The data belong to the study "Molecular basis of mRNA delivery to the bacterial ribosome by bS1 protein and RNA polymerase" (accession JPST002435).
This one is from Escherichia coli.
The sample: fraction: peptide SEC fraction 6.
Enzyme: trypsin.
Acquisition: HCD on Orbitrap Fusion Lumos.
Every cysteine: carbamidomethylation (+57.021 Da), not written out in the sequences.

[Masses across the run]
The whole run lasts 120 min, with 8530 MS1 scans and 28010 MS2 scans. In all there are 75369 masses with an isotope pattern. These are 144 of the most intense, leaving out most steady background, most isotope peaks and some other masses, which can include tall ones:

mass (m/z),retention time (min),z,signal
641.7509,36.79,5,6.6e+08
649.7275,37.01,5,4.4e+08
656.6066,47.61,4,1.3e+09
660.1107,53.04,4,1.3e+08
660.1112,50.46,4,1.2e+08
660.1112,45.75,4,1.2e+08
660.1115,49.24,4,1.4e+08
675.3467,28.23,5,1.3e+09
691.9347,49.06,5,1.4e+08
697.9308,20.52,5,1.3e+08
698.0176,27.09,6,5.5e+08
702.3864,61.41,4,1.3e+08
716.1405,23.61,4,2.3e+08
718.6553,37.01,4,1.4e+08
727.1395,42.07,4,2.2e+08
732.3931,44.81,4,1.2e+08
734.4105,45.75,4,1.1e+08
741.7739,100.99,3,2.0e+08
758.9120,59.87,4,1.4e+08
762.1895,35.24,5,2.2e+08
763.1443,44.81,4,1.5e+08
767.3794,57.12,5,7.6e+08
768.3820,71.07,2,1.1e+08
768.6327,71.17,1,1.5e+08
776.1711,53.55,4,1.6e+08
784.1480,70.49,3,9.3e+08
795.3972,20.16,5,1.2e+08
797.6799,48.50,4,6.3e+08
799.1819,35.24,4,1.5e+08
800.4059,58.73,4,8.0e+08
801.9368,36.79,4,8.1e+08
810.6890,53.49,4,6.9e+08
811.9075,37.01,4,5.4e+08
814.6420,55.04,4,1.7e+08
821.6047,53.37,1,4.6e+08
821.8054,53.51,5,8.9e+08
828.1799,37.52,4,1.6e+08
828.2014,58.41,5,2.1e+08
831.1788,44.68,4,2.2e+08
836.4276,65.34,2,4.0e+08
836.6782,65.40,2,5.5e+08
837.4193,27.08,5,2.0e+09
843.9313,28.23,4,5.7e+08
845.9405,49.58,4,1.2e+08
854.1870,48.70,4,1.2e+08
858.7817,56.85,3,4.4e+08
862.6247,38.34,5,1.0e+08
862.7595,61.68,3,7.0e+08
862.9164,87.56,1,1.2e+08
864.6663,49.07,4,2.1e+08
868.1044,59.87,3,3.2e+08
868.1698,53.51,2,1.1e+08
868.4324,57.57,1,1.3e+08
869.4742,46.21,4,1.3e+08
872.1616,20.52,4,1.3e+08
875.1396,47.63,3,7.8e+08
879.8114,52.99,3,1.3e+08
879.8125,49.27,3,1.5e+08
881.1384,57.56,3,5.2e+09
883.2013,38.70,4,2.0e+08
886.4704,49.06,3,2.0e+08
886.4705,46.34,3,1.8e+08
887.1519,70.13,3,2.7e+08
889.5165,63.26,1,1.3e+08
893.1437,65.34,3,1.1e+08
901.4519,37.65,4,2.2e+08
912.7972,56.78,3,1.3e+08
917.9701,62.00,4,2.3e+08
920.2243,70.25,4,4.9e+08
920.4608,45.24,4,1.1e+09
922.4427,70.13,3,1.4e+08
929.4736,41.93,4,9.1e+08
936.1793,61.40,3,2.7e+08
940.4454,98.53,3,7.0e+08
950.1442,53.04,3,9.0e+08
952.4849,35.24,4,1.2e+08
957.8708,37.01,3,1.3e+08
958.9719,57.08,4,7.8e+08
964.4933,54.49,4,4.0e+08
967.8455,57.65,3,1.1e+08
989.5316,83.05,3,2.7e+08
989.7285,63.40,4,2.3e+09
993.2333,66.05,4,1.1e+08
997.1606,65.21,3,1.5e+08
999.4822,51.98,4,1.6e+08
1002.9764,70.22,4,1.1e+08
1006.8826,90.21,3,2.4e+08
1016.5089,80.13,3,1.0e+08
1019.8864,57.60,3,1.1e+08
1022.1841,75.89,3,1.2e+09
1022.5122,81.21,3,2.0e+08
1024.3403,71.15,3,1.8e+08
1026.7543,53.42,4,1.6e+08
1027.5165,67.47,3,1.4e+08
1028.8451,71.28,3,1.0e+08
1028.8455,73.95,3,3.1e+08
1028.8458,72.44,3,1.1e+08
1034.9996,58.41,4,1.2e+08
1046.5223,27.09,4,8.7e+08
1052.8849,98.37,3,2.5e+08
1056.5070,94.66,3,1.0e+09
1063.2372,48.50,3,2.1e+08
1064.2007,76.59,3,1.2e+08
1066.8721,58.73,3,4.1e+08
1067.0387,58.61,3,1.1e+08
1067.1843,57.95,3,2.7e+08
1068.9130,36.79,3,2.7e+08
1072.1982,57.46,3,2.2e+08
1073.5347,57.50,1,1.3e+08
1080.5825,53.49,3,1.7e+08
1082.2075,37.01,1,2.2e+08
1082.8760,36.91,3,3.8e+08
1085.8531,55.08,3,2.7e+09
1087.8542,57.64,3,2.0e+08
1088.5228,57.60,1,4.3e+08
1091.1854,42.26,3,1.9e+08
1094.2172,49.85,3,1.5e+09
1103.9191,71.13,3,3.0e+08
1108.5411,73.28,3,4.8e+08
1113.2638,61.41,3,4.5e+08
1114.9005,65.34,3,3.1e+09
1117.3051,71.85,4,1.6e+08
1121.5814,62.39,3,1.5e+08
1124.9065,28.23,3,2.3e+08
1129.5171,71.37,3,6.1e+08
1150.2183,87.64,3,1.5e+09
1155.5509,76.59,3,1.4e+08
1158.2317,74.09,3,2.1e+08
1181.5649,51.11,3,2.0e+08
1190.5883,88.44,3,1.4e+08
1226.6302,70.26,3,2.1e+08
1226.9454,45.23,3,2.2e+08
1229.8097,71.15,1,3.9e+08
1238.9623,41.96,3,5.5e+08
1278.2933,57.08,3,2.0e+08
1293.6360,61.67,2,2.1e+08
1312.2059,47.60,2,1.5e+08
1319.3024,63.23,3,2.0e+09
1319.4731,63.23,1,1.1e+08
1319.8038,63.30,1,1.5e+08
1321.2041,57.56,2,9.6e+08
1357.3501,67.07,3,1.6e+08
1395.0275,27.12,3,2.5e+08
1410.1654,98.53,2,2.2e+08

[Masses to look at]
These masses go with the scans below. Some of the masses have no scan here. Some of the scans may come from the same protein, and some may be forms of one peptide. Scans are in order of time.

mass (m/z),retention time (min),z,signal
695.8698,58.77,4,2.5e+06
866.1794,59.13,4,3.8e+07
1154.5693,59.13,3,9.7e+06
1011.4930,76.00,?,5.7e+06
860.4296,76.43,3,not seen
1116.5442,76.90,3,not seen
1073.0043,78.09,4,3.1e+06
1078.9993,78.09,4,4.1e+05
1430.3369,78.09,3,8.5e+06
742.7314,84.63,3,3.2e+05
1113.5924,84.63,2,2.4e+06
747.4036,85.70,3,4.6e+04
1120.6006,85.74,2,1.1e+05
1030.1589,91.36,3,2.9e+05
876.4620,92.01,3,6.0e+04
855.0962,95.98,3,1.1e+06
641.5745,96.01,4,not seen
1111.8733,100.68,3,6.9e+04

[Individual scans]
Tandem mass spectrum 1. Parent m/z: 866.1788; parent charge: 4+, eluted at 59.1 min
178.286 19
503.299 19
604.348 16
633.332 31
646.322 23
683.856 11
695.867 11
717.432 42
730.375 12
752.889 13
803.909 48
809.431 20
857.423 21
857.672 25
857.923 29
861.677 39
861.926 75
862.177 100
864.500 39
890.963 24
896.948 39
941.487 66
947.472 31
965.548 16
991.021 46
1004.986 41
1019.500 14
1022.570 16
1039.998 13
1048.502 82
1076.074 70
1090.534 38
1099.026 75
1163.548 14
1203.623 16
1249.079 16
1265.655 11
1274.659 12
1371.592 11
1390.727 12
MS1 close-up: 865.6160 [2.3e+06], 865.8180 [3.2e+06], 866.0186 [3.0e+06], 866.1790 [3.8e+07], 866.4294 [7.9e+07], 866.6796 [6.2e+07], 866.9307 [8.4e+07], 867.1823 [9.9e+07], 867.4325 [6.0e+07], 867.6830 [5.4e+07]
ID: KNFITLFTGNETSDTWFNAAIAMNKPWSEK
Conf.: 99%
Other contenders: n/a
From: RNA polymerase sigma factor RpoD (rpoD, P00579)
Labelled peaks: b4 = 503.30; b5 = 604.35; b11++ = 633.33; y5 = 646.32; b12++ = 683.86; b6 = 717.43; y13++ = 730.38; y14++ = 803.91; parent-H2O++++ = 861.68; parent-NH3++++ = 861.93; parent-NH3++++ isotope = 862.18; b7 = 864.50; y15++ = 896.95; y16++ = 947.47; b8 = 965.55; y17++ = 1004.99; y8 = 1019.50; b9 = 1022.57; y18-NH3++ = 1040.00; y18++ = 1048.50; y9 = 1090.53; y19++ = 1099.03; y20++ = 1163.55; y10 = 1203.62; y22++ = 1249.08; b11 = 1265.66; y11 = 1274.66

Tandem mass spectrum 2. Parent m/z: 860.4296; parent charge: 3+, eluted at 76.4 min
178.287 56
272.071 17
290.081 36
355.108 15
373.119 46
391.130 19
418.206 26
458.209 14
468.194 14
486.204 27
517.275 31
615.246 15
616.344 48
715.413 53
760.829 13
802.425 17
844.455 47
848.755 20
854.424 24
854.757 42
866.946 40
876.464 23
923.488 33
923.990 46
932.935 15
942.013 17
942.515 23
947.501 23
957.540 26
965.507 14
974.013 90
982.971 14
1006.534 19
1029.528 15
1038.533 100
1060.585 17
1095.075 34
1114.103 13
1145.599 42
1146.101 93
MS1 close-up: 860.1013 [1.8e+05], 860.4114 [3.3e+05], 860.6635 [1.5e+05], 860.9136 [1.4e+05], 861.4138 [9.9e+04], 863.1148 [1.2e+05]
ID: ECTLETLEEM(+15.99)LEKLEVVVNER
Conf.: 99%
Other contenders: n/a
From: DNA-binding protein H-NS (hns, P0ACG0)
Labelled peaks: b2-H2O = 272.07; b2 = 290.08; b3-H2O = 373.12; b3 = 391.13; y3 = 418.21; b4-H2O = 486.20; y4 = 517.28; b5-H2O = 615.25; y5 = 616.34; y6 = 715.41; y13++ = 802.43; y7 = 844.46; parent-H2O+++ = 854.42; parent-NH3+++ = 854.76; y14++ = 866.95; y15++ = 923.49; y15++ isotope = 923.99; b15++ = 932.94; y16-CH4SO++ = 942.01; y16-CH4SO++ isotope = 942.52; y8 = 957.54; y16-NH3++ = 965.51; y16++ = 974.01; y17-CH4SO++ = 1006.53; y17-H2O++ = 1029.53; y17++ = 1038.53; y18++ = 1095.08; y19++ = 1145.60; y19++ isotope = 1146.10

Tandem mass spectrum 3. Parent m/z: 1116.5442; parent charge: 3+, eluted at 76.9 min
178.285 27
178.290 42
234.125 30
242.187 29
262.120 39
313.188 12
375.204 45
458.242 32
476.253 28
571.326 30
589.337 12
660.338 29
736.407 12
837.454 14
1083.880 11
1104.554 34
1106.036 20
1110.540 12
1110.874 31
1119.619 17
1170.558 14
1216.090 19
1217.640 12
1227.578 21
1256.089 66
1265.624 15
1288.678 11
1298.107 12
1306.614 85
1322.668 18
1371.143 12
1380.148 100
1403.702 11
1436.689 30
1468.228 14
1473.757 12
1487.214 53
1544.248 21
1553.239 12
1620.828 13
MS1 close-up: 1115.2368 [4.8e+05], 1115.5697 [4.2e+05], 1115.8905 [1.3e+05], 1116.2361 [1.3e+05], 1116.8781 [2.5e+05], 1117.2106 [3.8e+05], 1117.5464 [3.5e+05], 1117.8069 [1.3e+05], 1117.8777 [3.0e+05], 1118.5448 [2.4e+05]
ID: NFITLFTGNETSDTWFNAAIAMNKPWSE(+14.02)K
Conf.: 80%
Other contenders: something else [20%]
From: RNA polymerase sigma factor RpoD (rpoD, P00579), if the peptide is right
Labelled peaks: a2 = 234.13; b2 = 262.12; b3 = 375.20; b4-H2O = 458.24; b4 = 476.25; b5-H2O = 571.33; b5 = 589.34; y5 = 660.34; b6 = 736.41; b7 = 837.45; y9 = 1104.55; y19++ = 1106.04; parent-H2O+++ = 1110.54; parent-NH3+++ = 1110.87; y20++ = 1170.56; y10 = 1217.64; y21++ = 1227.58; y22++ = 1256.09; y11 = 1288.68; y23-NH3++ = 1298.11; y23++ = 1306.61; y24-H2O++ = 1371.14; y24++ = 1380.15; y25++ = 1436.69; y13 = 1473.76; y26++ = 1487.21; y14 = 1620.83

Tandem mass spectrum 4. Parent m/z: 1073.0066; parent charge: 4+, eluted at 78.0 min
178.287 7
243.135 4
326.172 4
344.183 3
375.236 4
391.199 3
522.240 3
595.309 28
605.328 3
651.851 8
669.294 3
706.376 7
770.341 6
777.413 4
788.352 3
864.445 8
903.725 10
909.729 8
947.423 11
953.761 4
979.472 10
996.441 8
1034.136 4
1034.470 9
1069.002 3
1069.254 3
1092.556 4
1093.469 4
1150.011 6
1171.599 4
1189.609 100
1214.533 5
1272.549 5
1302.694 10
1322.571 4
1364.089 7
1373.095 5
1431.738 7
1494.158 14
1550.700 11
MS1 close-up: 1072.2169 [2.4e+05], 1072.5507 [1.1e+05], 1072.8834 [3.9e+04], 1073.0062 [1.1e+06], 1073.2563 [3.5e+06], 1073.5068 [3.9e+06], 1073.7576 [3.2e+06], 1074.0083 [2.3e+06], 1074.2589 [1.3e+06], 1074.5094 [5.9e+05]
ID: EPISMETPIGDDEDSHLGDFIEDTTLELPLDSATTESLR
Conf.: 90%
Other contenders: n/a
From: RNA polymerase sigma factor RpoD (rpoD, P00579)
Labelled peaks: internal-IE = 243.14; internal-PLD = 326.17; internal-TLE = 344.18; y3 = 375.24; y11++ = 595.31; y5 = 605.33; y12++ = 651.85; b6-H2O = 669.29; y6 = 706.38; b7-H2O = 770.34; y7 = 777.41; b7 = 788.35; y8 = 864.45; y9 = 979.47; y10 = 1092.56; b20++ = 1093.47; b21++ = 1150.01; y11-H2O = 1171.60; y11 = 1189.61; b22++ = 1214.53; y12 = 1302.69; b24++ = 1322.57; b25-H2O++ = 1364.09; b25++ = 1373.10; y13 = 1431.74; b27++ = 1494.16; b28++ = 1550.70

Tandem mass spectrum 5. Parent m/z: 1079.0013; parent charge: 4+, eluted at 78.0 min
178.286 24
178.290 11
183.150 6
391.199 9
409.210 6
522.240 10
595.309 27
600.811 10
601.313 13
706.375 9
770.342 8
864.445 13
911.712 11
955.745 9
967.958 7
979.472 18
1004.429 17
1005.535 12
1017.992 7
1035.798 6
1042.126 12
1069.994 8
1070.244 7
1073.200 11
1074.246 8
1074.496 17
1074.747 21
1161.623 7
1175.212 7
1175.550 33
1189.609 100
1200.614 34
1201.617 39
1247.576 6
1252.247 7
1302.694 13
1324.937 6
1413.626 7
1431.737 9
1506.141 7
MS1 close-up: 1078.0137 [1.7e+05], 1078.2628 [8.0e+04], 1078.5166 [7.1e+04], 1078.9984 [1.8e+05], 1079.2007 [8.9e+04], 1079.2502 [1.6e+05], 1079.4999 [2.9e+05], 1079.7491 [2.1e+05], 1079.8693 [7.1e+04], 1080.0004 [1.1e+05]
ID: EPISMETPIGDDEDSHLGDFIEDTTLELPLDSATTESLR with an aluminium ion in place of three protons (+23.958 Da); the site is not settled
Conf.: 40%
Other contenders: something else [60%]
From: RNA polymerase sigma factor RpoD (rpoD, P00579), if the peptide is right
Labelled peaks: b4-H2O = 409.21; y11++ = 595.31; y6 = 706.38; b7-H2O = 770.34; y8 = 864.45; y9 = 979.47; parent-H2O++++ = 1074.50; parent-NH3++++ = 1074.75; y11 = 1189.61; y12 = 1302.69; y13 = 1431.74; b27++ = 1506.14

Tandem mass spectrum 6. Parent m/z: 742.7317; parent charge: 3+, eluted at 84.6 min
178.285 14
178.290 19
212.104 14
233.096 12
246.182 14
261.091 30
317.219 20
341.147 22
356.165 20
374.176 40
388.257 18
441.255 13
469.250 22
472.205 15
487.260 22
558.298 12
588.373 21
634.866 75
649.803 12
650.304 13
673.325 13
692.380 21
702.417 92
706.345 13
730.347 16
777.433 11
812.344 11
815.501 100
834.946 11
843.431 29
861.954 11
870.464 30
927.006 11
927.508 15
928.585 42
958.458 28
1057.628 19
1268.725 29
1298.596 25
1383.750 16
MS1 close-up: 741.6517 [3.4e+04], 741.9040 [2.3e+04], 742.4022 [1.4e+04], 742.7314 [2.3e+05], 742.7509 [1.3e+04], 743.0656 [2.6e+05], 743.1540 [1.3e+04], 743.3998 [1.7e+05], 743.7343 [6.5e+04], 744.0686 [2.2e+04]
ID: EMLIADGIDPNELLNSLAAVK
Conf.: 99%
Other contenders: n/a
From: DNA-binding protein H-NS (hns, P0ACG0)
Labelled peaks: internal-PN = 212.10; a2 = 233.10; y2 = 246.18; b2 = 261.09; y3 = 317.22; internal-PNE = 341.15; b3-H2O = 356.17; b3 = 374.18; y4 = 388.26; b4-H2O = 469.25; b4 = 487.26; b5 = 558.30; y6 = 588.37; y12++ = 634.87; b6 = 673.33; y13++ = 692.38; y7 = 702.42; b7 = 730.35; y15++ = 777.43; y8 = 815.50; y16++ = 834.95; b8 = 843.43; y17-NH3++ = 861.95; y17++ = 870.46; y18++ = 927.01; y18++ isotope = 927.51; y9 = 928.59; b9 = 958.46; y10 = 1057.63; y12 = 1268.73; b12 = 1298.60; y13 = 1383.75

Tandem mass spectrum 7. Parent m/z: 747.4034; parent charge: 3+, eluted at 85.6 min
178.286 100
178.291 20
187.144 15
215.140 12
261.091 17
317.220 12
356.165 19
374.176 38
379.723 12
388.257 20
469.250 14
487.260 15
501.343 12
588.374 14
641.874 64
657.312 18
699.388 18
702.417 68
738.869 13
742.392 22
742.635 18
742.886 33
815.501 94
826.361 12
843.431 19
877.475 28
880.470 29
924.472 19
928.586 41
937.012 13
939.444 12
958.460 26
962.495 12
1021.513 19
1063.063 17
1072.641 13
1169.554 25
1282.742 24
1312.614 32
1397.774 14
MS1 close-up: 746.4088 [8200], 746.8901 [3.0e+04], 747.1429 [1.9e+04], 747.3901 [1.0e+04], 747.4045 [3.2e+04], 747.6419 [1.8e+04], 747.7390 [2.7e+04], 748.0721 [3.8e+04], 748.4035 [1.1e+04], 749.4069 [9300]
Against scan 6, this peptide measures about 14.02 Da heavier. Recurring here: scan 6's b8, b9, y3, y4, y6, y7, y8 and y9. Shifted by that mass, divided by the ion's charge: that scan's b12 to 1312.61, y12 to 1282.74, y12++ to 641.87, y13 to 1397.77, y13++ to 699.39.
ID: EMLIADGIDPNE(+14.02)LLNSLAAVK
Conf.: 85%
Other contenders: something else [15%]
From: DNA-binding protein H-NS (hns, P0ACG0)
Labelled peaks: b2 = 261.09; y3 = 317.22; b3-H2O = 356.17; b3 = 374.18; y4 = 388.26; b4-H2O = 469.25; b4 = 487.26; y5 = 501.34; y6 = 588.37; y12++ = 641.87; y13++ = 699.39; y7 = 702.42; y8 = 815.50; b8 = 843.43; y17++ = 877.48; y9 = 928.59; b9 = 958.46; b11 = 1169.55; y12 = 1282.74; b12 = 1312.61; y13 = 1397.77

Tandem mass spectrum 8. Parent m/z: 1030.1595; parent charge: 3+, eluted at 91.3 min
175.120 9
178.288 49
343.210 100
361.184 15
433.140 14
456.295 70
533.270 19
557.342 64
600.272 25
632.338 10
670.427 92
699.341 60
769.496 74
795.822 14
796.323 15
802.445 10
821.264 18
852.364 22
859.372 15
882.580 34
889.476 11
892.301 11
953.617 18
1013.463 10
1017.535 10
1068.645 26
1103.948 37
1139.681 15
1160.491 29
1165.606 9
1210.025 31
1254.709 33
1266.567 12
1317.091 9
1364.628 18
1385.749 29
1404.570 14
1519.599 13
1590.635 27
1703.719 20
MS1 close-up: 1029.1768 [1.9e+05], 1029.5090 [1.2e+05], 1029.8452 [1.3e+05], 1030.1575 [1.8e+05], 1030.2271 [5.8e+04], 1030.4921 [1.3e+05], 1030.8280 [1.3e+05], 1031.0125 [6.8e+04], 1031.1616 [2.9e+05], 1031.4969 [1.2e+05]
ID: MEPELVCDSDDLDALMDADALVITLPAR
Conf.: 99%
Other contenders: n/a
From: Protein YeeZ (yeeZ, P0AD13)
Labelled peaks: y1 = 175.12; y3 = 343.21; internal-MDAD = 433.14; y4 = 456.30; y5 = 557.34; b5 = 600.27; y6 = 670.43; b6 = 699.34; y7 = 769.50; b7 = 859.37; y8 = 882.58; y9 = 953.62; y10 = 1068.65; y11 = 1139.68; y12 = 1254.71; y13 = 1385.75; b12 = 1404.57; b13 = 1519.60; b14 = 1590.64; b15 = 1703.72

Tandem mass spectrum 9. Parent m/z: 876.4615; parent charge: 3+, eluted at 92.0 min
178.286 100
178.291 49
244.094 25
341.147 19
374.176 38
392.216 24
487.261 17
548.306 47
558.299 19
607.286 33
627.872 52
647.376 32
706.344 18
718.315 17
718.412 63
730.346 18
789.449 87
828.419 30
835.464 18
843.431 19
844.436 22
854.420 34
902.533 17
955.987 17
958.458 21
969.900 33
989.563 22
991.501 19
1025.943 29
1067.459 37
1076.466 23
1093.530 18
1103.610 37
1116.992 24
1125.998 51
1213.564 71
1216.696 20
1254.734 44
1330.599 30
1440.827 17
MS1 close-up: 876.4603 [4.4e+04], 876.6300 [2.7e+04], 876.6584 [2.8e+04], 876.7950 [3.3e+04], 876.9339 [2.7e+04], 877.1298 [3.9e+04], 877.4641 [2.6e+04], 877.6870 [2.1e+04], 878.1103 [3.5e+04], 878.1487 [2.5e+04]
Against scan 6, this peptide measures about 401.19 Da heavier. Recurring here: scan 6's b3, b4, b5, b7, b8 and b9. Moved by the same mass: that scan's y2 to 647.38 (y6 here), y3 to 718.41 (y7 here), y4 to 789.45 (y8 here), y6 to 989.56 (y10 here), y7 to 1103.61 (y11 here).
ID: EMLIADGIDPNELLNSLAAVK(+27.99)SGTK
Conf.: 90%
Other contenders: n/a
From: DNA-binding protein H-NS (hns, P0ACG0)
Labelled peaks: internal-ADG = 244.09; internal-PNE = 341.15; b3 = 374.18; y4 = 392.22; b4 = 487.26; y5 = 548.31; b5 = 558.30; y6 = 647.38; y7 = 718.41; b7 = 730.35; y8 = 789.45; y16++ = 835.46; b8 = 843.43; y9 = 902.53; b9 = 958.46; y10 = 989.56; y11 = 1103.61; y12 = 1216.70

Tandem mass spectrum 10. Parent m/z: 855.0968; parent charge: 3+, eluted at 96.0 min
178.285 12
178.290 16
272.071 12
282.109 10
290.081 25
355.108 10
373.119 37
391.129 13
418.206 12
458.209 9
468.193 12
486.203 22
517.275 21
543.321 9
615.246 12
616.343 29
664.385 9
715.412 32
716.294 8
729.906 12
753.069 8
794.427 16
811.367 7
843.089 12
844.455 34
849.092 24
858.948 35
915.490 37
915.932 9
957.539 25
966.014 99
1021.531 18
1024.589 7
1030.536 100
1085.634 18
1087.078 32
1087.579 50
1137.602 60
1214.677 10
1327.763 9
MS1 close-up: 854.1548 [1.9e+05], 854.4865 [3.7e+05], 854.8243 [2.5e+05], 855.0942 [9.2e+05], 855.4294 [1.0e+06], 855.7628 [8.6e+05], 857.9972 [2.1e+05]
Against scan 2, the neutral mass is about 16.00 Da lighter. The peaks in common include that scan's b2, b3, y3, y4, y5, y6, y7 and y8. Shifted by that mass, divided by the ion's charge: scan 2's y13++ to 794.43, y14++ to 858.95, y15++ to 915.49, y16++ to 966.01, y17++ to 1030.54.
ID: ECTLETLEEMLEKLEVVVNER
Conf.: 99%
Other contenders: n/a
From: DNA-binding protein H-NS (hns, P0ACG0)
Labelled peaks: b2-H2O = 272.07; b2 = 290.08; b3-H2O = 373.12; b3 = 391.13; y3 = 418.21; b4-H2O = 486.20; y4 = 517.28; y9++ = 543.32; b5-H2O = 615.25; y5 = 616.34; y11++ = 664.39; y6 = 715.41; b6-H2O = 716.29; y12++ = 729.91; y13++ = 794.43; y7 = 844.46; parent-H2O+++ = 849.09; y14++ = 858.95; y15++ = 915.49; b15-H2O++ = 915.93; y8 = 957.54; y16++ = 966.01; y17-H2O++ = 1021.53; y17++ = 1030.54; y9 = 1085.63; y18++ = 1087.08; y18++ isotope = 1087.58; y19++ = 1137.60; y10 = 1214.68; y11 = 1327.76

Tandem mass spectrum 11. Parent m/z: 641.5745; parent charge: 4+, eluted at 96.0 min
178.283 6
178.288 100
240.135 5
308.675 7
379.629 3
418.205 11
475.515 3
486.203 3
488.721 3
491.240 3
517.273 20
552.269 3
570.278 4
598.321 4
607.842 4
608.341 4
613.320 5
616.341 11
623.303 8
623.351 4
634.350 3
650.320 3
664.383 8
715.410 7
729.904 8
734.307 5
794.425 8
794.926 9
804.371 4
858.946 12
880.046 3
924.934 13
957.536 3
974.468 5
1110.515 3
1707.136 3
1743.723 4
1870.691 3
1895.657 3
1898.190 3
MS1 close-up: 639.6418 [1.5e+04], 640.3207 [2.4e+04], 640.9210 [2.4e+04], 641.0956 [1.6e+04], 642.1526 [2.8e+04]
The same neutral mass as scan 10, at another charge and at about the same time. Recurring here: scan 10's y4, y5, y6, y8, y11++, y12++, y13++ and y14++.
ID: ECTLETLEEMLEKLEVVVNER
Conf.: 99%
Other contenders: n/a
From: DNA-binding protein H-NS (hns, P0ACG0)
Labelled peaks: y5++ = 308.68; y3 = 418.21; b4-H2O = 486.20; y4 = 517.27; y10++ = 607.84; y10++ isotope = 608.34; y5 = 616.34; y11++ = 664.38; y6 = 715.41; y12++ = 729.90; b6 = 734.31; y13++ = 794.43; y13++ isotope = 794.93; y14++ = 858.95; b15++ = 924.93; y8 = 957.54; b16++ = 974.47

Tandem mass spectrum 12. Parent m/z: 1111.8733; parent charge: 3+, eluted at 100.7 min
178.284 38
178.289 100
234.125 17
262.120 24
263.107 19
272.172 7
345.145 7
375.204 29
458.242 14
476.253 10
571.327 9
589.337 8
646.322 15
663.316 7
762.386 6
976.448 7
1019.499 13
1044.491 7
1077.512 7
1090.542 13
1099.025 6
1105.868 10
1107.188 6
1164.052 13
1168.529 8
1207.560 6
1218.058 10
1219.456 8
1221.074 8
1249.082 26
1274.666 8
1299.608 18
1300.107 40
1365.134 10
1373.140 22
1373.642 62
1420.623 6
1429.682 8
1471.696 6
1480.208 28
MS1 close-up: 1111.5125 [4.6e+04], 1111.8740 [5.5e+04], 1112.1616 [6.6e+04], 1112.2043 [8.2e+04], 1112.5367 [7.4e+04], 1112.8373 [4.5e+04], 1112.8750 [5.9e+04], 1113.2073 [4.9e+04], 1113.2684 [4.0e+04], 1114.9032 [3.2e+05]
Relative to scan 1, the neutral mass is about 128.09 Da lighter. Shared peaks include that scan's y5, y8, y9, y11, y19++ and y22++. Moved by the same mass: that scan's b4 to 375.20 (b3 here), b5 to 476.25 (b4 here), b6 to 589.34 (b5 here).
ID: NFITLFTGNETSDTWFNAAIAMNKPWSEK
Conf.: 90%
Other contenders: n/a
From: RNA polymerase sigma factor RpoD (rpoD, P00579)
Labelled peaks: a2 = 234.13; b2 = 262.12; b3 = 375.20; b4-H2O = 458.24; b4 = 476.25; b5-H2O = 571.33; b5 = 589.34; y5 = 646.32; y8 = 1019.50; y9 = 1090.54; y19++ = 1099.03; parent-H2O+++ = 1105.87; y22++ = 1249.08; y11 = 1274.67; y23++ = 1299.61; y23++ isotope = 1300.11; y24++ = 1373.14; y24++ isotope = 1373.64; y25++ = 1429.68; y26-NH3++ = 1471.70; y26++ = 1480.21

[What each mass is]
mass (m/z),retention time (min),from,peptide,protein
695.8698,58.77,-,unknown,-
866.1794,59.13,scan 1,KNFITLFTGNETSDTWFNAAIAMNKPWSEK,rpoD
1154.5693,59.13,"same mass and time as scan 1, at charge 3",KNFITLFTGNETSDTWFNAAIAMNKPWSEK,rpoD
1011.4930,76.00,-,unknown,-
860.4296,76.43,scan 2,ECTLETLEEM(+15.99)LEKLEVVVNER,hns
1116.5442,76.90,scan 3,NFITLFTGNETSDTWFNAAIAMNKPWSE(+14.02)K (uncertain),"rpoD, if the peptide is right"
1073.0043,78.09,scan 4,EPISMETPIGDDEDSHLGDFIEDTTLELPLDSATTESLR,rpoD
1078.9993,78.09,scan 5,"EPISMETPIGDDEDSHLGDFIEDTTLELPLDSATTESLR plus an aluminium ion in place of three protons (+23.958 Da), site not determined (only a guess)","rpoD, if the peptide is right"
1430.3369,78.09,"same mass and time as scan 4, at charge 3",EPISMETPIGDDEDSHLGDFIEDTTLELPLDSATTESLR,rpoD
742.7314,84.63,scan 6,EMLIADGIDPNELLNSLAAVK,hns
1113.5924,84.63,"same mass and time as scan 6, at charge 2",EMLIADGIDPNELLNSLAAVK,hns
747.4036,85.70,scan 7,EMLIADGIDPNE(+14.02)LLNSLAAVK,hns
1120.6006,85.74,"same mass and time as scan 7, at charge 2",EMLIADGIDPNE(+14.02)LLNSLAAVK,hns
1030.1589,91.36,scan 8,MEPELVCDSDDLDALMDADALVITLPAR,yeeZ
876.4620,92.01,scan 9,EMLIADGIDPNELLNSLAAVK(+27.99)SGTK,hns
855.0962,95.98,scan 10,ECTLETLEEMLEKLEVVVNER,hns
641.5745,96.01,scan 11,ECTLETLEEMLEKLEVVVNER,hns
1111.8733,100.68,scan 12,NFITLFTGNETSDTWFNAAIAMNKPWSEK,rpoD

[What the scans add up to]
- Scans 1, 4 and 12: 3 peptides of RNA polymerase sigma factor RpoD (rpoD, P00579). These scans cover residues 300-329 and 503-541 of its 613 residues. Scans 3 and 5 may belong here too.
- Scans 2, 6, 7, 9, 10 and 11: 3 peptides of DNA-binding protein H-NS (hns, P0ACG0). These scans cover residues 20-40 and 63-87 of its 137 residues.